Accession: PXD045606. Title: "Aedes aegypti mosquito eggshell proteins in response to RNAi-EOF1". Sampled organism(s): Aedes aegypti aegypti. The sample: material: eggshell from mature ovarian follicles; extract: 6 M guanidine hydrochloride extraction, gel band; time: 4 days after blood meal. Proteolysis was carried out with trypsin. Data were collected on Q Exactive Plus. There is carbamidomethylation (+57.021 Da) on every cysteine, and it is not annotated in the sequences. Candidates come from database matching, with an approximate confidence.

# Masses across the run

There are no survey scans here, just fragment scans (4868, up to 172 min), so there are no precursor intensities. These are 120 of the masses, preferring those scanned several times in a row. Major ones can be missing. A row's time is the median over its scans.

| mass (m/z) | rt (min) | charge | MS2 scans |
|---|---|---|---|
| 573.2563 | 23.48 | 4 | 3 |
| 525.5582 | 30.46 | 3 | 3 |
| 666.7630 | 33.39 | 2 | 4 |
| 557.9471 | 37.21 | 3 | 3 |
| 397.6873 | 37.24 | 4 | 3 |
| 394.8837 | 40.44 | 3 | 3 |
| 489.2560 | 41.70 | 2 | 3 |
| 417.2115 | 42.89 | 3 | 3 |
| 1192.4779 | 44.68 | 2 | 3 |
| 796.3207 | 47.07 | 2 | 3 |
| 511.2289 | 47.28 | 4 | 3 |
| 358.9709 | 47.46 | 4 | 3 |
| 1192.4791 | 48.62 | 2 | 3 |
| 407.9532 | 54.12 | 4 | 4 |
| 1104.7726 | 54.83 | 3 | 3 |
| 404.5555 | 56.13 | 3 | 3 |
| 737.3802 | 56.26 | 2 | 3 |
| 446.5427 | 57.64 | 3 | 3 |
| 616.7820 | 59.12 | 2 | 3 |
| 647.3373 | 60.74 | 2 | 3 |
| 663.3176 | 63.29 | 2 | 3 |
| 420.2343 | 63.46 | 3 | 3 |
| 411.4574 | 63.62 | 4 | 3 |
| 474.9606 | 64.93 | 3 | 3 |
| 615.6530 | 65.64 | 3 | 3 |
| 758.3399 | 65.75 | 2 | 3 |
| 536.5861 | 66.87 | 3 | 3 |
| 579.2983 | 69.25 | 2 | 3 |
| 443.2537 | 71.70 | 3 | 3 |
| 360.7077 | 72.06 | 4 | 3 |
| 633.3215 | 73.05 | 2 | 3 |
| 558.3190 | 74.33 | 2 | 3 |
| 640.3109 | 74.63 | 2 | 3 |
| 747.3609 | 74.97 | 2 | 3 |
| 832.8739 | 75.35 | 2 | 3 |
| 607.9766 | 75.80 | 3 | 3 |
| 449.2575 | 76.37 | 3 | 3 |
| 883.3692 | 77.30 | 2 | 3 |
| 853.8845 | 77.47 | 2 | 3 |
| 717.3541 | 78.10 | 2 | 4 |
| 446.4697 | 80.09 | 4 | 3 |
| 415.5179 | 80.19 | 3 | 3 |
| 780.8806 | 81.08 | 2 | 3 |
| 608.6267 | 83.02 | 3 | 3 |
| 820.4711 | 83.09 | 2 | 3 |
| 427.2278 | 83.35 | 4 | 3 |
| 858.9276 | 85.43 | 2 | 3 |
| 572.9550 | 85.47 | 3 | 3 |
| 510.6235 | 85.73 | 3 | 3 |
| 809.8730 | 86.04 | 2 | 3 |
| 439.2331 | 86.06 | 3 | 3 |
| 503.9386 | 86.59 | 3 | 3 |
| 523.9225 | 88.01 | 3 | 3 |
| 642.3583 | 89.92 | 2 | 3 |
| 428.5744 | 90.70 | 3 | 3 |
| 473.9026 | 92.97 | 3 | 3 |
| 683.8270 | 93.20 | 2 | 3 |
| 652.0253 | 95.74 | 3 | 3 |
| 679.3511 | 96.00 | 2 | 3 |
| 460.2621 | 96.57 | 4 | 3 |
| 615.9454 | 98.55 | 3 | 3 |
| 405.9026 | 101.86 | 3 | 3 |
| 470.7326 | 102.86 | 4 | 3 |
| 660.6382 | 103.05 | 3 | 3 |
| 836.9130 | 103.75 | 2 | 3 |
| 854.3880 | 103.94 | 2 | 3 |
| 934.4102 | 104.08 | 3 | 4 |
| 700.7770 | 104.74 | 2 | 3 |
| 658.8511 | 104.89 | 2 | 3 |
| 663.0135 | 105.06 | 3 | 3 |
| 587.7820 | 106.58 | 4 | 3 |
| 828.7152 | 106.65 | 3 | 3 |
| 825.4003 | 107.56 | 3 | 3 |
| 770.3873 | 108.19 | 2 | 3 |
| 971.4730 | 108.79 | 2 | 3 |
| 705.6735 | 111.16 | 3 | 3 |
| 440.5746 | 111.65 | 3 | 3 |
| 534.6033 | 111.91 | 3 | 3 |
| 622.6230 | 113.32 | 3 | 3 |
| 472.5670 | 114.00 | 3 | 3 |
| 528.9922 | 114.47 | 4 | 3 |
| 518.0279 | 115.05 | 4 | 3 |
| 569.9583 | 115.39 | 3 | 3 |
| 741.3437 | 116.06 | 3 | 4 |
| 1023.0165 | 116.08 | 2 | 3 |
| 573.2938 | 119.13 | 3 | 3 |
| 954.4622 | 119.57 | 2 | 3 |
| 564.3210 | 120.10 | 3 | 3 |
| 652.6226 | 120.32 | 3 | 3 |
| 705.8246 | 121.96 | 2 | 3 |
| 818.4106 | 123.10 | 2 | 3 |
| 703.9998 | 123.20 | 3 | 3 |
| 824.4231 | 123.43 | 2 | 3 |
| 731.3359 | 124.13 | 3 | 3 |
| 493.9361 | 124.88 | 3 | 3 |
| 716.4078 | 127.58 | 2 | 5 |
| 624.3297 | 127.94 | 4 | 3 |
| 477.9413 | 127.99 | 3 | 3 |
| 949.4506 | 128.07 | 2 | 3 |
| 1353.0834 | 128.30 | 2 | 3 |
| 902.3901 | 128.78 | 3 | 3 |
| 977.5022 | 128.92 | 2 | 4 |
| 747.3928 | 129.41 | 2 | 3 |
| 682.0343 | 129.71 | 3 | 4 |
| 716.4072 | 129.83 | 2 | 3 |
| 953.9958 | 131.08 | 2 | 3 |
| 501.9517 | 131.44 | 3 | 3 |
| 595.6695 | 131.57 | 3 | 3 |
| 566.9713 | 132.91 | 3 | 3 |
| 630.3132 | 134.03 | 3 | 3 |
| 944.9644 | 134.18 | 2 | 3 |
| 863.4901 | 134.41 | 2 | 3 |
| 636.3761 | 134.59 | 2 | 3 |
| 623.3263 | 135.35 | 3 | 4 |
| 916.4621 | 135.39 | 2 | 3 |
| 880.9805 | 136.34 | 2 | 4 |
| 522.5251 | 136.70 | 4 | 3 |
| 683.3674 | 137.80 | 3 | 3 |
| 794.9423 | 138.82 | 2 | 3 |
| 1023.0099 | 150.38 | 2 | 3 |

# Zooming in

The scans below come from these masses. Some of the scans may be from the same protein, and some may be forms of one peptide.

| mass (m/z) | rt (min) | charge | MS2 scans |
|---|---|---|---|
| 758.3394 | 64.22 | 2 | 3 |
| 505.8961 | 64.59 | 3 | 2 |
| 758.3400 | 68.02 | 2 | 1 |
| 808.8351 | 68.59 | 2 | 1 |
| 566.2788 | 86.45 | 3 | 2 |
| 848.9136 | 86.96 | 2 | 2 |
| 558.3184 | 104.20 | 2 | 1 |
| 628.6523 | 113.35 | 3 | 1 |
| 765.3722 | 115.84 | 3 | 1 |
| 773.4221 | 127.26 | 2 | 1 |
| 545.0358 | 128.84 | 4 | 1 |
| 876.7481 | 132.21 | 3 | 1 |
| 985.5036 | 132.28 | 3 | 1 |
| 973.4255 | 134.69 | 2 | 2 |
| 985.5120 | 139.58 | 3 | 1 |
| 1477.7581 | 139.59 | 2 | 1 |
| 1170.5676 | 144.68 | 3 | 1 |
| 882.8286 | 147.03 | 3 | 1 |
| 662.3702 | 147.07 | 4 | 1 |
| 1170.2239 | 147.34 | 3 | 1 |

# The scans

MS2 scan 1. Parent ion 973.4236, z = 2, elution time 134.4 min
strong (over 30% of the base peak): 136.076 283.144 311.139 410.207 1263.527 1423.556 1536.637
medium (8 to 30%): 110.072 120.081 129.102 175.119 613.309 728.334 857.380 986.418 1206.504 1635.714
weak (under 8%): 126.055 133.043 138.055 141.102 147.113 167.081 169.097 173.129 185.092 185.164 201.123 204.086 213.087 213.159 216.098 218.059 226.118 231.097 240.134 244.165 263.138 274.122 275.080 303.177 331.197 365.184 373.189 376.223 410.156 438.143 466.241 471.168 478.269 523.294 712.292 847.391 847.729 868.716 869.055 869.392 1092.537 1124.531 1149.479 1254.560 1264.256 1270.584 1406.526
Rank 1: FYVLCGGYEEDFYQR
Assignment confidence: firm
Lower-ranked matches: n/a
Protein: AAEL000796-PA (AaeL_AAEL000796, Q17N11)
Fragment ions:
immonium F: 120.081
immonium C(cam): 133.043
immonium Y: 136.076
y1: 175.119
internal-VL-CO: 185.164
internal-VL: 213.159
internal-CG: 218.059
internal-YV: 263.138
internal-LC: 274.122
internal-CGG: 275.080
a2: 283.144
y2: 303.177
b2: 311.139
internal-VLC: 373.189
internal-YVL: 376.223
b3: 410.207
internal-CGGY: 438.143
y3: 466.241
b4: 523.294
y4: 613.309
y5: 728.334
y6: 857.380
y7: 986.418
y8: 1149.479
y9: 1206.504
y10: 1263.527
y11-NH3: 1406.526
y11: 1423.556
y12: 1536.637
y13: 1635.714

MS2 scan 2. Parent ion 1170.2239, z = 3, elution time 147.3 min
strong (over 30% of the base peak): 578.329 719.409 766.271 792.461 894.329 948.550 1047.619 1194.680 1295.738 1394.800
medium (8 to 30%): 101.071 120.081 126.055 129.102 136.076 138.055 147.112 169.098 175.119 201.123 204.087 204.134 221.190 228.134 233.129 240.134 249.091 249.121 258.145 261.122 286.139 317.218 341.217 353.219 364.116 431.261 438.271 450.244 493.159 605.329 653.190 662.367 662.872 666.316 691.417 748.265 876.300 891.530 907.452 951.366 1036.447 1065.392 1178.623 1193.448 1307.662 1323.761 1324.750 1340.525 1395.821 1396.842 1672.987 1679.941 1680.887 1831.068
Rank 1: TM[Oxidation]DECIQGNQFSSSDIDGLVTFVGVTLFNLGK
Assignment confidence: firm
Lower-ranked matches: n/a
Protein: Uncharacterized protein (5573788, A0A6I8U0K7)
Fragment ions:
immonium Q: 101.071
immonium F: 120.081
y1-H2O: 129.102
y1: 147.112
internal-VT: 201.123
y2: 204.134
internal-NL: 228.134
internal-GVT-H2O: 240.134
b2: 249.091
internal-TF: 249.121
internal-GVT: 258.145
internal-IDG: 286.139
y3: 317.218
b3: 364.116
y4: 431.261
b4: 493.159
y5: 578.329
b5: 653.190
y6: 691.417
b6-H2O: 748.265
b6: 766.271
y7: 792.461
y8: 891.530
b7: 894.329
y9: 948.550
y10: 1047.619
b9: 1065.392
b10: 1193.448
y11: 1194.680
y12: 1295.738
b11: 1340.525
y13: 1394.800
y16: 1679.941

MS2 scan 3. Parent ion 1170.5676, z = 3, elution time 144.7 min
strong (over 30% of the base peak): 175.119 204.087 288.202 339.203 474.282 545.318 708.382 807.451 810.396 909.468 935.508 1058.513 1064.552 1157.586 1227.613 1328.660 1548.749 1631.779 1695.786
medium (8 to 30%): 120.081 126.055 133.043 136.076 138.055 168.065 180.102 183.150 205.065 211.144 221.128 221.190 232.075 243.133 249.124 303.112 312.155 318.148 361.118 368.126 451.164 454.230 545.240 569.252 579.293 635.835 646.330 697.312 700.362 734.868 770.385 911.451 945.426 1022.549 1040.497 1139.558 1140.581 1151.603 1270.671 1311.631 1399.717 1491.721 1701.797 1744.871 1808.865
Rank 1: FTPLQDDQIVLECAAIM[Oxidation]GYTYEQVYAWIR
Assignment confidence: firm
Lower-ranked matches: n/a
Protein: AAEL000796-PA (AaeL_AAEL000796, Q17N11)
Fragment ions:
immonium F: 120.081
immonium C(cam): 133.043
immonium Y: 136.076
y1: 175.119
internal-PL-CO: 183.150
internal-M[Oxidation]G: 205.065
internal-PL: 211.144
a2: 221.128
internal-CA: 232.075
internal-LE: 243.133
b2: 249.124
y2: 288.202
internal-CAA: 303.112
internal-IM[Oxidation]G: 318.148
internal-PLQ: 339.203
internal-ECA: 361.118
internal-M[Oxidation]GY: 368.126
internal-PLQD: 454.230
y3: 474.282
y4: 545.318
internal-PLQDD: 569.252
internal-PLQDDQ: 697.312
y5: 708.382
y6: 807.451
y7: 935.508
b8: 945.426
b9-H2O: 1040.497
b9: 1058.513
y8: 1064.552
b10: 1157.586
y9: 1227.613
b11: 1270.671
y10-NH3: 1311.631
y10: 1328.660
b12: 1399.717
y11: 1491.721
y12: 1548.749
y13-CH4SO: 1631.779
y13: 1695.786
y14-CH4SO: 1744.871
y14: 1808.865

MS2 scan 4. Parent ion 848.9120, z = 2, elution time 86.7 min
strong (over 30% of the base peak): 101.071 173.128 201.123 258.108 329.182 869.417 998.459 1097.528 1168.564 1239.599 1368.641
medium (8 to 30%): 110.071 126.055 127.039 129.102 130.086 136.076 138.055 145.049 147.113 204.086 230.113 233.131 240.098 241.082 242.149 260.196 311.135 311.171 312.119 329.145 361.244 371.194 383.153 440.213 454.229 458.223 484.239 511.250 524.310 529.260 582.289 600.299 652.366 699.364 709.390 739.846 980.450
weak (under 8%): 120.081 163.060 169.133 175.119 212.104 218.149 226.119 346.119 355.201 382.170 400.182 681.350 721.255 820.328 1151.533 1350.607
Rank 1: SLQEAAVECGQYTIK
Assignment confidence: firm
Lower-ranked matches: n/a
Protein: AAEL000796-PA (AaeL_AAEL000796, Q17N11)
Fragment ions:
immonium Q: 101.071
y1-H2O: 129.102
y1-NH3: 130.086
immonium Y: 136.076
y1: 147.113
a2: 173.128
b2: 201.123
internal-QE-CO: 230.113
internal-QE-H2O: 240.098
internal-LQ: 242.149
internal-QE: 258.108
y2: 260.196
internal-QEA-H2O: 311.135
b3-H2O: 311.171
internal-QEA: 329.145
b3: 329.182
internal-CGQ: 346.119
y3: 361.244
internal-LQE: 371.194
internal-QEAA: 400.182
b4-H2O: 440.213
b4: 458.223
b5-H2O: 511.250
y4: 524.310
b5: 529.260
b6-H2O: 582.289
b6: 600.299
y5: 652.366
b7-H2O: 681.350
b7: 699.364
y6: 709.390
y13-H2O++: 739.846
y7: 869.417
y8-H2O: 980.450
y8: 998.459
y9: 1097.528
y10-NH3: 1151.533
y10: 1168.564
y11: 1239.599
y12: 1368.641

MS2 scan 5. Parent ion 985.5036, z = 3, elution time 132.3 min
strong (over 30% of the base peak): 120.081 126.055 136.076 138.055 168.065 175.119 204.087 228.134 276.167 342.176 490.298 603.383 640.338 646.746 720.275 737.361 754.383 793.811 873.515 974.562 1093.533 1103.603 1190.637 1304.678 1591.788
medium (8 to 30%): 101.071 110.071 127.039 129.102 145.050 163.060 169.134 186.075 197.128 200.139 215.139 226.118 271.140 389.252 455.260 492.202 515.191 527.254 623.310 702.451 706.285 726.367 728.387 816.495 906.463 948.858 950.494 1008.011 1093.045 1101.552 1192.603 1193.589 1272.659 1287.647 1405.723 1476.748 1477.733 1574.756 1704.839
Rank 1: VQNINANPVNSVIDATNSETGNVITITR
Assignment confidence: good
Lower-ranked matches: n/a
Protein: AAEL000796-PA (AaeL_AAEL000796, Q17N11)
Fragment ions:
immonium Q: 101.071
internal-PV-CO: 169.134
y1: 175.119
internal-PV: 197.128
a2: 200.139
internal-IT: 215.139
b2: 228.134
internal-GNV: 271.140
y2: 276.167
b3: 342.176
y3: 389.252
b4: 455.260
y4: 490.298
y5: 603.383
b6-NH3: 623.310
b6: 640.338
y6: 702.451
b7-NH3: 737.361
b7: 754.383
y7: 816.495
y8: 873.515
y9: 974.562
y10: 1103.603
y11: 1190.637
y12-NH3: 1287.647
y12: 1304.678
y13: 1405.723
y15-NH3: 1574.756
y15: 1591.788

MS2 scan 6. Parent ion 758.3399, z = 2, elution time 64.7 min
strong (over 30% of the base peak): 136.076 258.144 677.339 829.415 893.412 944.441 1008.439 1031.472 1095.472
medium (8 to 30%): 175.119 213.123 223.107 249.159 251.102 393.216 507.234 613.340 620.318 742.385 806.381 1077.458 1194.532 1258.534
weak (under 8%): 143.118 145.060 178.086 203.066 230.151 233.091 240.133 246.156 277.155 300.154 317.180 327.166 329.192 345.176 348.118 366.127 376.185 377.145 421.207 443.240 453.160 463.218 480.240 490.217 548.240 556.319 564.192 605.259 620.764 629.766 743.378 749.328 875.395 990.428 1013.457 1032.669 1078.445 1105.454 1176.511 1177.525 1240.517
Rank 1: SGLYSDSEGLNM[Oxidation]AR
Assignment confidence: firm
Lower-ranked matches: n/a
Protein: AAEL000796-PA (AaeL_AAEL000796, Q17N11)
Fragment ions:
immonium Y: 136.076
b2: 145.060
y1: 175.119
internal-SD: 203.066
internal-YS-CO: 223.107
a3: 230.151
internal-YS-H2O: 233.091
b3-H2O: 240.133
y2: 246.156
internal-LY-CO: 249.159
internal-YS: 251.102
b3: 258.144
internal-LY: 277.155
internal-EGL: 300.154
y3-CH4SO: 329.192
internal-YSD-H2O: 348.118
internal-YSD: 366.127
b4: 421.207
internal-YSDS: 453.160
y4: 507.234
y10++: 548.240
y5-CH4SO: 556.319
b6-H2O: 605.259
y6-CH4SO: 613.340
y5: 620.318
y11-H2O++: 620.764
y11++: 629.766
y6: 677.339
y7-CH4SO: 742.385
parent-H2O++: 749.328
y7: 806.381
y8-CH4SO: 829.415
y8-H2O: 875.395
y8: 893.412
y9-CH4SO: 944.441
y9-H2O: 990.428
y9: 1008.439
y10-CH4SO: 1031.472
y10-H2O: 1077.458
y10-NH3: 1078.445
y10: 1095.472
y11-CH4SO: 1194.532
y11-H2O: 1240.517
y11: 1258.534

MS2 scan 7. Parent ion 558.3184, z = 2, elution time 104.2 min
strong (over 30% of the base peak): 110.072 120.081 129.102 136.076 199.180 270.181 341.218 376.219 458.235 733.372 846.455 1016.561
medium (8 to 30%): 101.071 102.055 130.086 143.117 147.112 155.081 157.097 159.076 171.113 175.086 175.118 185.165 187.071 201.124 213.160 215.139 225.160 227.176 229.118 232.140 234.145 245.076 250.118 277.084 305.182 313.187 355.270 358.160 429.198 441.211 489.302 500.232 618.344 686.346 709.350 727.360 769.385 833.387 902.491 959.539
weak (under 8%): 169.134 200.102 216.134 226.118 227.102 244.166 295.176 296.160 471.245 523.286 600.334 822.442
Rank 1: VGLIDEIAASK
Assignment confidence: firm
Lower-ranked matches: n/a
Protein: Enoyl-CoA delta isomerase 1, mitochondrial (5565372, A0A1S4F8J4)
Fragment ions:
immonium E: 102.055
a2: 129.102
y1-NH3: 130.086
internal-GL-CO: 143.117
y1: 147.112
b2: 157.097
internal-AS: 159.076
internal-GL: 171.113
internal-LI-CO: 199.180
internal-ID-CO: 201.124
y2-H2O: 216.134
internal-LI: 227.176
internal-ID: 229.118
y2: 234.145
internal-DE: 245.076
b3: 270.181
y3: 305.182
internal-IDE: 358.160
y4: 376.219
internal-DEIA: 429.198
internal-LIDE: 471.245
y5: 489.302
y6-H2O: 600.334
y6: 618.344
y7: 733.372
y8: 846.455
y9: 959.539
y10: 1016.561

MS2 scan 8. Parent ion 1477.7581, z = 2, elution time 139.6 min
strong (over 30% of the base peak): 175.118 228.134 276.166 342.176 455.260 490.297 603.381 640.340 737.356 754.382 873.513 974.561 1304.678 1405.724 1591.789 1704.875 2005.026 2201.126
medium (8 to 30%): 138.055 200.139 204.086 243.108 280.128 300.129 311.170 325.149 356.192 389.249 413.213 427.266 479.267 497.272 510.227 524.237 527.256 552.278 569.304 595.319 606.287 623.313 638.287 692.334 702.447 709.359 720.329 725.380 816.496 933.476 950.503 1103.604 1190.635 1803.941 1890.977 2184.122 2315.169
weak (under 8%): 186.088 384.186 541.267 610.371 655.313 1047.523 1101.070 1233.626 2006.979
The same neutral mass as scan 5, at another charge, but 7 min later. Recurring here: scan 5's y7, y8, y9, y10, y11, y12, y13 and y15.
Rank 1: VQNINANPVNSVIDATNSETGNVITITR
Assignment confidence: firm
Lower-ranked matches: n/a
Protein: AAEL000796-PA (AaeL_AAEL000796, Q17N11)
Fragment ions:
y1: 175.118
internal-NA: 186.088
a2: 200.139
b2: 228.134
internal-QN: 243.108
y2: 276.166
internal-NAN: 300.129
internal-NPV: 311.170
b3-NH3: 325.149
b3: 342.176
internal-QNI: 356.192
y3: 389.249
internal-NINA: 413.213
a4: 427.266
b4: 455.260
y4: 490.297
internal-PVNSV: 497.272
b5-NH3: 552.278
b5: 569.304
y5: 603.381
b6-NH3: 623.313
b6: 640.340
y6: 702.447
b7-NH3: 737.356
b7: 754.382
y7: 816.496
y8: 873.513
b9-NH3: 933.476
b9: 950.503
y9: 974.561
b10-NH3: 1047.523
y21++: 1101.070
y10: 1103.604
y11: 1190.635
b12-NH3: 1233.626
y12: 1304.678
y13: 1405.724
y15: 1591.789
y16: 1704.875
y17: 1803.941
y18: 1890.977
y19: 2005.026
y21-NH3: 2184.122
y21: 2201.126
y22: 2315.169

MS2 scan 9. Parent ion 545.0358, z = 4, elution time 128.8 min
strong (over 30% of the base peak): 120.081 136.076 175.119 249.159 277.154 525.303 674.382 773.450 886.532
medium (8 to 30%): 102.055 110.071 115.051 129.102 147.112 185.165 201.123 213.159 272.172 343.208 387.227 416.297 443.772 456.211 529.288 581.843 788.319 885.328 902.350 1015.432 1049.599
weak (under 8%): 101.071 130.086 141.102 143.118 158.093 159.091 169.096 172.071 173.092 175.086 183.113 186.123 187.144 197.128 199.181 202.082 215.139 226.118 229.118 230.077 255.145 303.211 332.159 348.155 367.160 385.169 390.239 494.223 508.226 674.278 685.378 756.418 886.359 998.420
Rank 1: GGNSNDKDNLIYLVEELKR
Assignment confidence: firm
Lower-ranked matches: n/a
Protein: chitinase (A0A0P6J6D0)
Fragment ions:
immonium E: 102.055
b2: 115.051
immonium Y: 136.076
y1-NH3: 158.093
internal-GN: 172.071
y1: 175.119
internal-LV-CO: 185.165
internal-VE-CO: 201.123
internal-NS: 202.082
internal-LV: 213.159
internal-VE: 229.118
internal-ND: 230.077
internal-IY-CO: 249.159
internal-IY: 277.154
y2: 303.211
y6++: 387.227
internal-LIY: 390.239
y3: 416.297
y7++: 443.772
b10++: 508.226
y8++: 525.303
y9++: 581.843
y5: 674.382
y6-NH3: 756.418
y6: 773.450
b8: 788.319
b9-NH3: 885.328
y7: 886.532
b9: 902.350
b10-NH3: 998.420
b10: 1015.432
y8: 1049.599

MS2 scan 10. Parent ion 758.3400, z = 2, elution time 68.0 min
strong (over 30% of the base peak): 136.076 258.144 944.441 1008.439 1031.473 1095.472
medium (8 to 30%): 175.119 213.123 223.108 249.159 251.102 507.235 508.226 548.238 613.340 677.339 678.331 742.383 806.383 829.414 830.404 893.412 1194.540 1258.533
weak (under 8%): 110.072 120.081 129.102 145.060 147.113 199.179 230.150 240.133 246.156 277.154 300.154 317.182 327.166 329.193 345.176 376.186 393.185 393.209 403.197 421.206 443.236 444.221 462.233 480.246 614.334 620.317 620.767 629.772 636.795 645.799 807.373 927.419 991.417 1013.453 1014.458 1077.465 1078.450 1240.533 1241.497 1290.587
The same precursor as scan 6, but 3 min later. Recurring here: that scan's y6, y7, y8, y9, y10, y10++, y11 and y11++.
Rank 1: SGLYSDSEGLNM[Oxidation]AR
Assignment confidence: firm
Lower-ranked matches: n/a
Protein: AAEL000796-PA (AaeL_AAEL000796, Q17N11)
Fragment ions:
immonium Y: 136.076
b2: 145.060
y1: 175.119
internal-YS-CO: 223.108
a3: 230.150
b3-H2O: 240.133
y2: 246.156
internal-LY-CO: 249.159
internal-YS: 251.102
b3: 258.144
internal-LY: 277.154
internal-EGL: 300.154
y3-CH4SO: 329.193
a4: 393.209
b4-H2O: 403.197
b4: 421.206
y4-CH4SO: 443.236
y4: 507.235
y10++: 548.238
y6-CH4SO: 613.340
y5: 620.317
y11-H2O++: 620.767
y11++: 629.772
y6: 677.339
y7-CH4SO: 742.383
y7: 806.383
y8-CH4SO: 829.414
y8: 893.412
y9-CH4SO: 944.441
y9: 1008.439
y10-CH4SO: 1031.473
y10-H2O: 1077.465
y10-NH3: 1078.450
y10: 1095.472
y11-CH4SO: 1194.540
y11-H2O: 1240.533
y11-NH3: 1241.497
y11: 1258.533

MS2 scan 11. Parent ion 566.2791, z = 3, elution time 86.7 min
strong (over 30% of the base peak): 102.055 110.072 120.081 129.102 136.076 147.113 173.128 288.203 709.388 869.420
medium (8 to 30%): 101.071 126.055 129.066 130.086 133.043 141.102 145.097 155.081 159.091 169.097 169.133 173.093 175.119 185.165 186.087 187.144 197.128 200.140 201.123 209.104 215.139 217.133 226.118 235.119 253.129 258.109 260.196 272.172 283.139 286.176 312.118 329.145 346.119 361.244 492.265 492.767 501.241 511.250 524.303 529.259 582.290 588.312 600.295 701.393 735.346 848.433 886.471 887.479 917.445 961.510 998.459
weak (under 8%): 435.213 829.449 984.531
Same neutral mass as scan 4, in a different charge state and at about the same time. The peaks in common include scan 4's b6, y1, y2, y3, y4, y6, y7 and y8.
Rank 1: SLQEAAVECGQYTIK
Assignment confidence: firm
Lower-ranked matches: n/a
Protein: AAEL000796-PA (AaeL_AAEL000796, Q17N11)
Fragment ions:
immonium Q: 101.071
immonium E: 102.055
y1-H2O: 129.102
y1-NH3: 130.086
immonium C(cam): 133.043
immonium Y: 136.076
y1: 147.113
a2: 173.128
b2: 201.123
y2: 260.196
internal-QEA: 329.145
internal-CGQ: 346.119
y3: 361.244
y7++: 435.213
b5-H2O: 511.250
y4: 524.303
b5: 529.259
b6-H2O: 582.290
b6: 600.295
y6: 709.388
y7: 869.420
y8: 998.459

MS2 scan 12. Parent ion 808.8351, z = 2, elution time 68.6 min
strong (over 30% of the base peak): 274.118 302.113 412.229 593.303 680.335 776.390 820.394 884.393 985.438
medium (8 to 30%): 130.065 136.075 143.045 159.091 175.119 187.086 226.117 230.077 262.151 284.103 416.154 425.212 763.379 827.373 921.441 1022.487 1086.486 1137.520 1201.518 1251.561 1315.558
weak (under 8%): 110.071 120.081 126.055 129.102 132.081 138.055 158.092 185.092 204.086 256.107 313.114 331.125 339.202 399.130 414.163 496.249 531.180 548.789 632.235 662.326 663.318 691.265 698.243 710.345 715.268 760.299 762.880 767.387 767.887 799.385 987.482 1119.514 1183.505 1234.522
Rank 1: DWNDTTGM[Oxidation]SPAYSR
Assignment confidence: firm
Lower-ranked matches: n/a
Protein: AAEL000796-PA (AaeL_AAEL000796, Q17N11)
Fragment ions:
immonium Y: 136.075
y1-NH3: 158.092
immonium W: 159.091
y1: 175.119
internal-SP: 185.092
internal-ND: 230.077
y2: 262.151
a2: 274.118
b2-H2O: 284.103
b2: 302.113
internal-NDT-H2O: 313.114
internal-NDT: 331.125
b3-NH3: 399.130
b3: 416.154
y3: 425.212
y4: 496.249
b4: 531.180
y5: 593.303
b5: 632.235
y6-H2O: 662.326
y6: 680.335
b6-H2O: 715.268
y8-CH4SO: 820.394
y7: 827.373
y8: 884.393
y9-CH4SO: 921.441
y9: 985.438
y10-CH4SO: 1022.487
y10: 1086.486
y11-CH4SO: 1137.520
y11-H2O: 1183.505
y11: 1201.518
y12-CH4SO: 1251.561
y12: 1315.558

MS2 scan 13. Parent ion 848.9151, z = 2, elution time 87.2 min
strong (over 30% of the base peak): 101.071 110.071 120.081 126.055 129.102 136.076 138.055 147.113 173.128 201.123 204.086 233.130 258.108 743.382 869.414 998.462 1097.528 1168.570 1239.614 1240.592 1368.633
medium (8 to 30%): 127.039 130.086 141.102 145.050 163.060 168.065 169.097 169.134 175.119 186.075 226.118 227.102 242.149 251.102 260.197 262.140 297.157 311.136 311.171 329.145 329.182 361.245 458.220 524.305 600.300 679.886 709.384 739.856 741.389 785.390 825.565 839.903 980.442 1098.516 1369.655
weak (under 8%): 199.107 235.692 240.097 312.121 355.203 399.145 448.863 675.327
The same neutral mass as scan 11, in a different charge state. Shared peaks include scan 11's b6, y1, y2, y3, y4, y6, y7 and y8.
Rank 1: SLQEAAVECGQYTIK
Assignment confidence: firm
Lower-ranked matches: n/a
Protein: AAEL000796-PA (AaeL_AAEL000796, Q17N11)
Fragment ions:
immonium Q: 101.071
y1-H2O: 129.102
y1-NH3: 130.086
immonium Y: 136.076
y1: 147.113
a2: 173.128
b2: 201.123
internal-QE-H2O: 240.097
internal-LQ: 242.149
internal-QE: 258.108
y2: 260.197
internal-QEA-H2O: 311.136
b3-H2O: 311.171
internal-QEA: 329.145
b3: 329.182
y3: 361.245
b4: 458.220
y4: 524.305
b6: 600.300
y6: 709.384
y13-H2O++: 739.856
parent-H2O++: 839.903
y7: 869.414
y8-H2O: 980.442
y8: 998.462
y9: 1097.528
y10: 1168.570
y11: 1239.614
y12: 1368.633

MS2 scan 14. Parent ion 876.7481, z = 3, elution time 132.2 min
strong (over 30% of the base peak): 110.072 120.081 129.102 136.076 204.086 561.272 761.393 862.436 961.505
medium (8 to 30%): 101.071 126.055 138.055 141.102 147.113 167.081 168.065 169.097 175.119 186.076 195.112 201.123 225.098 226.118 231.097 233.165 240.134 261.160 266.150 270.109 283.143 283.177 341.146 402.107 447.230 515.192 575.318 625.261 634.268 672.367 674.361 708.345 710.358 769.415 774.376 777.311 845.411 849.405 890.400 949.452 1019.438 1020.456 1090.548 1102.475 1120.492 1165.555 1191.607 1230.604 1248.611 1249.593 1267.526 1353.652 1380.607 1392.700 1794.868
Rank 1: FYAEHEIETM[Oxidation]IGTEVTSLNSANR
Assignment confidence: firm
Lower-ranked matches: n/a
Protein: AAEL011158-PA (AaeL_AAEL011158, Q16QW1)
Fragment ions:
immonium H: 110.072
immonium F: 120.081
immonium Y: 136.076
y1: 175.119
internal-VT: 201.123
internal-ET: 231.097
a2: 283.143
y4: 447.230
y5: 561.272
b10-H2O++: 625.261
b10++: 634.268
y6: 674.361
y7: 761.393
b6: 777.311
y8-NH3: 845.411
y8: 862.436
b7: 890.400
y9: 961.505
b8: 1019.438
y10: 1090.548
b9-H2O: 1102.475
b9: 1120.492
y11: 1191.607
y12-H2O: 1230.604
y12: 1248.611
b10: 1267.526
b11: 1380.607

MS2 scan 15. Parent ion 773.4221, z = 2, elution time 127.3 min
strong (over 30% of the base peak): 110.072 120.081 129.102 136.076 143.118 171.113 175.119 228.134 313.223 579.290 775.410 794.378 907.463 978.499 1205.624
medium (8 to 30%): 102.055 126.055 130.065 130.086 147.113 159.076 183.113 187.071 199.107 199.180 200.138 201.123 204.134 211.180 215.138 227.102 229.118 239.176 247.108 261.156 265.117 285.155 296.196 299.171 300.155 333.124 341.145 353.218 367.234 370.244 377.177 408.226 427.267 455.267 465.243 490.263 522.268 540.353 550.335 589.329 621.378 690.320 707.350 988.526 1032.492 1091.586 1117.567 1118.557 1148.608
Rank 1: GLGLGGLALSQGGGFGGK
Assignment confidence: firm
Lower-ranked matches: n/a
Protein: Uncharacterized protein (110676148, A0A6I8TSI9)
Fragment ions:
immonium F: 120.081
y1-H2O: 129.102
y1-NH3: 130.086
a2: 143.118
y1: 147.113
b2: 171.113
internal-LS-H2O: 183.113
a3: 200.138
internal-LS: 201.123
y2: 204.134
b3: 228.134
y3: 261.156
internal-GLGG: 285.155
internal-GGLA: 299.171
y4: 408.226
a6: 427.267
b6: 455.267
y5: 465.243
y6: 522.268
b7-H2O: 550.335
y7: 579.290
b8-H2O: 621.378
y8-NH3: 690.320
y8: 707.350
y9: 794.378
y10: 907.463
y11: 978.499
y12: 1091.586
y13: 1148.608
y14: 1205.624

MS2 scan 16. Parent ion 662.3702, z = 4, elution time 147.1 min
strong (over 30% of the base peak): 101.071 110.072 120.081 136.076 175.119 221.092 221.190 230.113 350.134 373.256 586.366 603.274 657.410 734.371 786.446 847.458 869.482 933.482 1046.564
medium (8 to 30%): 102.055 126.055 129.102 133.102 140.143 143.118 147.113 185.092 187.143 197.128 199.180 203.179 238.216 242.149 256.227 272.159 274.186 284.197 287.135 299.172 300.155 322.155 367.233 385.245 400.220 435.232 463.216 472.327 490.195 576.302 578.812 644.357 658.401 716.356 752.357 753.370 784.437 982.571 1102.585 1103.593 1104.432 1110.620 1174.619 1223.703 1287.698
Rank 1: YGEILSALITQGLLQLM[Oxidation]EANVVVR
Assignment confidence: firm
Lower-ranked matches: n/a
Protein: V-type proton ATPase subunit E (AaeL_AAEL012035, Q16NB3)
Fragment ions:
immonium Q: 101.071
immonium E: 102.055
immonium Y: 136.076
y1: 175.119
b2: 221.092
internal-TQ: 230.113
internal-LQ: 242.149
internal-LSA: 272.159
y2: 274.186
internal-GLL: 284.197
internal-TQG: 287.135
internal-QGL: 299.172
internal-GEI: 300.155
b3: 350.134
y3: 373.256
internal-ILSA: 385.245
internal-ITQG: 400.220
b4: 463.216
y4: 472.327
b5: 576.302
y10-H2O++: 578.812
y5: 586.366
y11++: 644.357
y6: 657.410
b7-H2O: 716.356
b7: 734.371
y14-H2O++: 784.437
y7: 786.446
b8: 847.458
y8-CH4SO: 869.482
y8: 933.482
y9-CH4SO: 982.571
y9: 1046.564
y10-CH4SO: 1110.620
y10: 1174.619
y11-CH4SO: 1223.703
y11: 1287.698

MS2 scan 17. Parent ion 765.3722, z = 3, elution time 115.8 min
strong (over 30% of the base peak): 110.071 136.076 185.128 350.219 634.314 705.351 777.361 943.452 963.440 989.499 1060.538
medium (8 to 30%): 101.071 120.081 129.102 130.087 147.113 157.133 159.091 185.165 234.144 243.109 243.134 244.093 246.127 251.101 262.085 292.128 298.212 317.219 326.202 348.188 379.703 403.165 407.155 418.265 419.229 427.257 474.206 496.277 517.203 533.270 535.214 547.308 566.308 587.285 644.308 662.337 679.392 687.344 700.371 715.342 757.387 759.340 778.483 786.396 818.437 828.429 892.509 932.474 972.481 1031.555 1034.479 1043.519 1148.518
Rank 1: LAIECIGADYQAGNLATNANSK
Assignment confidence: firm
Lower-ranked matches: n/a
Protein: AAEL000796-PA (AaeL_AAEL000796, Q17N11)
Fragment ions:
immonium Q: 101.071
y1-H2O: 129.102
y1-NH3: 130.087
immonium Y: 136.076
y1: 147.113
a2: 157.133
b2: 185.128
y2: 234.144
internal-AGN: 243.109
internal-IE: 243.134
internal-GAD: 244.093
internal-YQ: 292.128
b3: 298.212
y3: 348.188
internal-IEC: 403.165
internal-DYQ: 407.155
y4: 419.229
b4: 427.257
y5: 533.270
b5: 587.285
y6: 634.314
y7-H2O: 687.344
b6: 700.371
y7: 705.351
b7: 757.387
y8: 818.437
b8: 828.429
y9: 932.474
b9: 943.452
y10-NH3: 972.481
y10: 989.499
y11-NH3: 1043.519
y11: 1060.538

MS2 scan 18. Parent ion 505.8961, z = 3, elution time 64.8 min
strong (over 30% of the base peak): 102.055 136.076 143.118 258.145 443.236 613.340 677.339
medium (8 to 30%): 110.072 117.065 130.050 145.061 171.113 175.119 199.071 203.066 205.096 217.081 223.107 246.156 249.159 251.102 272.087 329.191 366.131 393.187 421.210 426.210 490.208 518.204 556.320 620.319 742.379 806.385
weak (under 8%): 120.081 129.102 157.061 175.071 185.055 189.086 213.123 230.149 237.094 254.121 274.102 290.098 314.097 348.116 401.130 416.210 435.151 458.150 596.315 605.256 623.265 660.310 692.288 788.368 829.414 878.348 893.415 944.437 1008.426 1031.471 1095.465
Same neutral mass as scan 10, in a different charge state, but 3 min earlier. The peaks in common include that scan's b4, y1, y2, y5, y6, y7, y8 and y10.
Rank 1: SGLYSDSEGLNM[Oxidation]AR
Assignment confidence: firm
Lower-ranked matches: n/a
Protein: AAEL000796-PA (AaeL_AAEL000796, Q17N11)
Fragment ions:
immonium E: 102.055
a2: 117.065
immonium Y: 136.076
internal-GL-CO: 143.118
b2: 145.061
internal-GL: 171.113
internal-SD-CO: 175.071
y1: 175.119
internal-SD-H2O: 185.055
internal-SE-CO: 189.086
internal-SE-H2O: 199.071
internal-SD: 203.066
internal-SE: 217.081
internal-YS-CO: 223.107
a3: 230.149
y2: 246.156
internal-YS: 251.102
y4++: 254.121
b3: 258.145
internal-SDS-H2O: 272.087
internal-SEG: 274.102
internal-SDS: 290.098
y3-CH4SO: 329.191
internal-YSD-H2O: 348.116
internal-YSD: 366.131
y3: 393.187
b4: 421.210
y4-CH4SO: 443.236
y4-NH3: 490.208
y5-CH4SO: 556.320
b6-H2O: 605.256
y6-CH4SO: 613.340
y5: 620.319
b6: 623.265
y6-NH3: 660.310
y6: 677.339
b7-H2O: 692.288
y7-CH4SO: 742.379
y7-H2O: 788.368
y7: 806.385
y8-CH4SO: 829.414
b9-H2O: 878.348
y8: 893.415
y9-CH4SO: 944.437
y10-CH4SO: 1031.471
y10: 1095.465

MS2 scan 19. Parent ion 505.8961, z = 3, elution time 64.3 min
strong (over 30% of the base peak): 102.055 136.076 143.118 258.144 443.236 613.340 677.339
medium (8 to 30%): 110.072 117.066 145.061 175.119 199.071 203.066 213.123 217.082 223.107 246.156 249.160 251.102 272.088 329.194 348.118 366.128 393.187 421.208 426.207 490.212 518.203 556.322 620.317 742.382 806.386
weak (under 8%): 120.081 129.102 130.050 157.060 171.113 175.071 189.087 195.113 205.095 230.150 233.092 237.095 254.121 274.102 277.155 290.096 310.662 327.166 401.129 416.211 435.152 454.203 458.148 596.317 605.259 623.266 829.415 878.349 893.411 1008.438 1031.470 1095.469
Same precursor as scan 18. The peaks in common include scan 18's y2, y3, y4++, y5, y6, y7, y8 and y10.
Rank 1: SGLYSDSEGLNM[Oxidation]AR
Assignment confidence: firm
Lower-ranked matches: n/a
Protein: AAEL000796-PA (AaeL_AAEL000796, Q17N11)
Fragment ions:
immonium E: 102.055
a2: 117.066
immonium Y: 136.076
internal-GL-CO: 143.118
b2: 145.061
internal-GL: 171.113
internal-SD-CO: 175.071
y1: 175.119
internal-SE-CO: 189.087
internal-SE-H2O: 199.071
internal-SD: 203.066
internal-SE: 217.082
internal-YS-CO: 223.107
a3: 230.150
internal-YS-H2O: 233.092
y2: 246.156
internal-LY-CO: 249.160
internal-YS: 251.102
y4++: 254.121
b3: 258.144
internal-SDS-H2O: 272.088
internal-SEG: 274.102
internal-LY: 277.155
internal-SDS: 290.096
y5++: 310.662
y3-CH4SO: 329.194
internal-YSD-H2O: 348.118
internal-YSD: 366.128
y3: 393.187
b4: 421.208
y4-CH4SO: 443.236
y4-NH3: 490.212
y5-CH4SO: 556.322
b6-H2O: 605.259
y6-CH4SO: 613.340
y5: 620.317
b6: 623.266
y6: 677.339
y7-CH4SO: 742.382
y7: 806.386
y8-CH4SO: 829.415
b9-H2O: 878.349
y8: 893.411
y9: 1008.438
y10-CH4SO: 1031.470
y10: 1095.469

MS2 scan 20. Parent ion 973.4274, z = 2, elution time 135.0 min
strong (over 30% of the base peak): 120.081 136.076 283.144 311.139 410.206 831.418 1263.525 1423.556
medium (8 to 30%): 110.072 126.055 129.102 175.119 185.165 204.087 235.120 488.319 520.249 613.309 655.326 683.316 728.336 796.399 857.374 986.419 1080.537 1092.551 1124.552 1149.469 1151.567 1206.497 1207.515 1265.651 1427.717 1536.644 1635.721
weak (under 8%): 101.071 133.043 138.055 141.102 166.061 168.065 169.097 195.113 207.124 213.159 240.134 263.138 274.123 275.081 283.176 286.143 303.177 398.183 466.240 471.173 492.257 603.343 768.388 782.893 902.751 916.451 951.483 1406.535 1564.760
The same precursor as scan 1. The peaks in common include scan 1's y5, y6, y7, y9, y10, y11, y12 and y13.
Rank 1: FYVLCGGYEEDFYQR
Assignment confidence: firm
Lower-ranked matches: n/a
Protein: AAEL000796-PA (AaeL_AAEL000796, Q17N11)
Fragment ions:
immonium Q: 101.071
immonium F: 120.081
immonium C(cam): 133.043
immonium Y: 136.076
y1: 175.119
internal-VL-CO: 185.165
internal-VL: 213.159
internal-YV: 263.138
internal-LC: 274.123
internal-CGG: 275.081
a2: 283.144
y2: 303.177
b2: 311.139
b3: 410.206
y3: 466.240
y4: 613.309
a5: 655.326
b5: 683.316
y5: 728.336
y6: 857.374
y7: 986.419
y9: 1206.497
y10: 1263.525
y11-NH3: 1406.535
y11: 1423.556
y12: 1536.644
y13: 1635.721

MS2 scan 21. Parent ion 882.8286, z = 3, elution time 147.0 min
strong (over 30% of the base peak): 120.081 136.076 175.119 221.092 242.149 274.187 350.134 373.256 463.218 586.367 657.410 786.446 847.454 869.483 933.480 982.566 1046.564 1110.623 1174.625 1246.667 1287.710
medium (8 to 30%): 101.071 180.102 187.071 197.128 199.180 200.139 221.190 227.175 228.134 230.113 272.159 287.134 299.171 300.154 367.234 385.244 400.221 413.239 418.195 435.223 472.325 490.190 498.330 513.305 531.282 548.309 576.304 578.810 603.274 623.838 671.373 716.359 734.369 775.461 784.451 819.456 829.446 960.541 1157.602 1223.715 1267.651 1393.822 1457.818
Same neutral mass as scan 16, at another charge and at about the same time. The peaks in common include that scan's y4, y5, y6, y7, y8, y9, y10 and y11.
Rank 1: YGEILSALITQGLLQLM[Oxidation]EANVVVR
Assignment confidence: good
Lower-ranked matches: n/a
Protein: V-type proton ATPase subunit E (AaeL_AAEL012035, Q16NB3)
Fragment ions:
immonium Q: 101.071
immonium Y: 136.076
y1: 175.119
internal-GE: 187.071
internal-IL-CO: 199.180
b2: 221.092
internal-IL: 227.175
internal-TQ: 230.113
internal-LQ: 242.149
internal-LSA: 272.159
y2: 274.187
internal-TQG: 287.134
internal-QGL: 299.171
internal-GEI: 300.154
b3: 350.134
y3: 373.256
internal-ILSA: 385.244
internal-ITQG: 400.221
internal-GEIL: 413.239
a4: 435.223
b4: 463.218
y4: 472.325
a5: 548.309
b5: 576.304
y10-H2O++: 578.810
y5: 586.367
y6: 657.410
b7-H2O: 716.359
b7: 734.369
y7: 786.446
a8: 819.456
b8-H2O: 829.446
b8: 847.454
y8-CH4SO: 869.483
y8: 933.480
b9: 960.541
y9-CH4SO: 982.566
y9: 1046.564
y10-CH4SO: 1110.623
y10-NH3: 1157.602
y10: 1174.625
y11-CH4SO: 1223.715
b12: 1246.667
y11: 1287.710
y13-CH4SO: 1393.822
y13: 1457.818

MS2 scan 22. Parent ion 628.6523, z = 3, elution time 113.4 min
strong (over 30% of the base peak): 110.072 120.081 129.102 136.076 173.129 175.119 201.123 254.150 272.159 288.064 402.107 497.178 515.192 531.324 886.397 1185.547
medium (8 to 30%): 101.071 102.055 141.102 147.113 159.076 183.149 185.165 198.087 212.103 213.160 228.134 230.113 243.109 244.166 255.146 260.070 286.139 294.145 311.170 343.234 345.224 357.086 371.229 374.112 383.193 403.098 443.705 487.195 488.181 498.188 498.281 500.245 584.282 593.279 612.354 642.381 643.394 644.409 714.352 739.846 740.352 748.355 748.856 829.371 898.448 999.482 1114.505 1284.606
Rank 1: ASLVQTVADLGDSESHVR
Assignment confidence: firm
Lower-ranked matches: n/a
Protein: AAEL001035-PA (AaeL_AAEL001035, Q17ME7)
Fragment ions:
immonium Q: 101.071
immonium E: 102.055
immonium H: 110.072
b2: 159.076
y1: 175.119
a3: 244.166
b3-H2O: 254.150
b3: 272.159
internal-VAD: 286.139
a4: 343.234
b4: 371.229
y8++: 443.705
y4: 498.281
y9++: 500.245
y11-H2O++: 584.282
y11++: 593.279
y6: 714.352
y14-H2O++: 748.355
y14-NH3++: 748.856
y7: 829.371
y8: 886.397
y17-NH3++: 898.448
y9: 999.482
y10: 1114.505
y11: 1185.547
y12: 1284.606

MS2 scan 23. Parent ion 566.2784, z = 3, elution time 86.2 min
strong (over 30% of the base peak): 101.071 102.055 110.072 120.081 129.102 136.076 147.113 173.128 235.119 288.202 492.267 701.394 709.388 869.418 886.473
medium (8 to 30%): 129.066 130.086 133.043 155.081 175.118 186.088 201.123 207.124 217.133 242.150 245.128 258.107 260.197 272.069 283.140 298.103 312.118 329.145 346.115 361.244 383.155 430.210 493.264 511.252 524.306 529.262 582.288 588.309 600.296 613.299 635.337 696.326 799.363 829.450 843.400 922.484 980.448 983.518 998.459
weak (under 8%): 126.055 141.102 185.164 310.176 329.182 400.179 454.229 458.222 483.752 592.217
Same precursor as scan 11. The peaks in common include that scan's b6, y1, y2, y3, y4, y6, y7 and y8.
Rank 1: SLQEAAVECGQYTIK
Assignment confidence: firm
Lower-ranked matches: n/a
Protein: AAEL000796-PA (AaeL_AAEL000796, Q17N11)
Fragment ions:
immonium Q: 101.071
immonium E: 102.055
y1-H2O: 129.102
y1-NH3: 130.086
immonium C(cam): 133.043
immonium Y: 136.076
y1: 147.113
a2: 173.128
b2: 201.123
internal-AAV: 242.150
y2: 260.197
internal-QEA: 329.145
b3: 329.182
internal-CGQ: 346.115
y3: 361.244
internal-QEAA: 400.179
b4: 458.222
b5-H2O: 511.252
y4: 524.306
b5: 529.262
b6-H2O: 582.288
b6: 600.296
y5-NH3: 635.337
y6: 709.388
y7: 869.418
y8-H2O: 980.448
y8: 998.459

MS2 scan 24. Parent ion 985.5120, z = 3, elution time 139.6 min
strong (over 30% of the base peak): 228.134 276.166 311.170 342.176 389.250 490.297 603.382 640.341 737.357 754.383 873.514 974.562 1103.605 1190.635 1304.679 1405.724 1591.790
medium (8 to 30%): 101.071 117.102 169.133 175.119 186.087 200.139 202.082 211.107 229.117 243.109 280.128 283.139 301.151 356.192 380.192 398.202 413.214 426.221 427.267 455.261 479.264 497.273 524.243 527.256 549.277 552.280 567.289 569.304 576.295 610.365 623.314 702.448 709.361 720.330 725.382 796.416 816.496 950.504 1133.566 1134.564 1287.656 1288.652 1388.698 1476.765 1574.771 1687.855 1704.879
Same neutral mass as scan 8, in a different charge state and at about the same time. Shared peaks include that scan's y8, y9, y10, y11, y12, y13, y15 and y16.
Rank 1: VQNINANPVNSVIDATNSETGNVITITR
Assignment confidence: firm
Lower-ranked matches: n/a
Protein: AAEL000796-PA (AaeL_AAEL000796, Q17N11)
Fragment ions:
immonium Q: 101.071
y1: 175.119
internal-NA: 186.087
a2: 200.139
internal-NS: 202.082
b2-NH3: 211.107
b2: 228.134
internal-ID: 229.117
internal-QN: 243.109
y2: 276.166
internal-ANP: 283.139
internal-VNS: 301.151
internal-NPV: 311.170
b3: 342.176
internal-QNI: 356.192
y3: 389.250
internal-PVNS: 398.202
internal-NINA: 413.214
a4: 427.267
b4: 455.261
y4: 490.297
internal-PVNSV: 497.273
b5-NH3: 552.280
b5: 569.304
y5: 603.382
b6-NH3: 623.314
b6: 640.341
y6: 702.448
b7-NH3: 737.357
b7: 754.383
y7: 816.496
y8: 873.514
b9: 950.504
y9: 974.562
y10: 1103.605
b11-H2O: 1133.566
b11-H2O M+1: 1134.564
y11: 1190.635
y12-NH3: 1287.656
y12-NH3 M+1: 1288.652
y12: 1304.679
y13-NH3: 1388.698
y13: 1405.724
y14: 1476.765
y15-NH3: 1574.771
y15: 1591.790
y16-NH3: 1687.855
y16: 1704.879

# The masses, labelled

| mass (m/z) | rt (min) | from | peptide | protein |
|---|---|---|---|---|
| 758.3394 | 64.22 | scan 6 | SGLYSDSEGLNM[Oxidation]AR | AAEL000796-PA (Q17N11) |
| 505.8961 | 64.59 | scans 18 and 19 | SGLYSDSEGLNM[Oxidation]AR | AAEL000796-PA (Q17N11) |
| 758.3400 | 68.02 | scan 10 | SGLYSDSEGLNM[Oxidation]AR | AAEL000796-PA (Q17N11) |
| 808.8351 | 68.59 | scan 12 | DWNDTTGM[Oxidation]SPAYSR | AAEL000796-PA (Q17N11) |
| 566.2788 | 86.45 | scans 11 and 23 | SLQEAAVECGQYTIK | AAEL000796-PA (Q17N11) |
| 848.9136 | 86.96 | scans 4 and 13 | SLQEAAVECGQYTIK | AAEL000796-PA (Q17N11) |
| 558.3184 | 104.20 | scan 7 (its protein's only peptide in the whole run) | VGLIDEIAASK | Enoyl-CoA delta isomerase 1, mitochondrial (A0A1S4F8J4) (rests on one peptide) |
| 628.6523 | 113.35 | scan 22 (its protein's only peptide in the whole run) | ASLVQTVADLGDSESHVR | AAEL001035-PA (Q17ME7) (rests on one peptide) |
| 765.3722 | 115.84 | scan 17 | LAIECIGADYQAGNLATNANSK | AAEL000796-PA (Q17N11) |
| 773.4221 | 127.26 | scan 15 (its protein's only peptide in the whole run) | GLGLGGLALSQGGGFGGK | Uncharacterized protein (A0A6I8TSI9) (rests on one peptide) |
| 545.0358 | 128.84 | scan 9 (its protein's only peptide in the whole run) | GGNSNDKDNLIYLVEELKR | chitinase (A0A0P6J6D0) (rests on one peptide) |
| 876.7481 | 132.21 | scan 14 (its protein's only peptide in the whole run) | FYAEHEIETM[Oxidation]IGTEVTSLNSANR | AAEL011158-PA (Q16QW1) (rests on one peptide) |
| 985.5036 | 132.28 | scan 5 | VQNINANPVNSVIDATNSETGNVITITR | AAEL000796-PA (Q17N11) |
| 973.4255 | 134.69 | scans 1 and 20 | FYVLCGGYEEDFYQR | AAEL000796-PA (Q17N11) |
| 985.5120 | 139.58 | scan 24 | VQNINANPVNSVIDATNSETGNVITITR | AAEL000796-PA (Q17N11) |
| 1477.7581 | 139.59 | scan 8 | VQNINANPVNSVIDATNSETGNVITITR | AAEL000796-PA (Q17N11) |
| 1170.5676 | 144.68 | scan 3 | FTPLQDDQIVLECAAIM[Oxidation]GYTYEQVYAWIR | AAEL000796-PA (Q17N11) |
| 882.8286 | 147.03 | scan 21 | YGEILSALITQGLLQLM[Oxidation]EANVVVR | V-type proton ATPase subunit E (Q16NB3) |
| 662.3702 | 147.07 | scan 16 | YGEILSALITQGLLQLM[Oxidation]EANVVVR | V-type proton ATPase subunit E (Q16NB3) |
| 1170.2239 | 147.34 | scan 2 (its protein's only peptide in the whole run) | TM[Oxidation]DECIQGNQFSSSDIDGLVTFVGVTLFNLGK | Uncharacterized protein (A0A6I8U0K7) (rests on one peptide) |

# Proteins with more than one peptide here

- Scans 1, 3, 4, 5, 6, 8, 10, 11, 12, 13, 17, 18, 19, 20, 23 and 24: 7 peptides of AAEL000796-PA (AaeL_AAEL000796, Q17N11). These scans cover residues 28-42, 56-69, 128-156, 176-204, 228-249 and 256-283 of its 305 residues.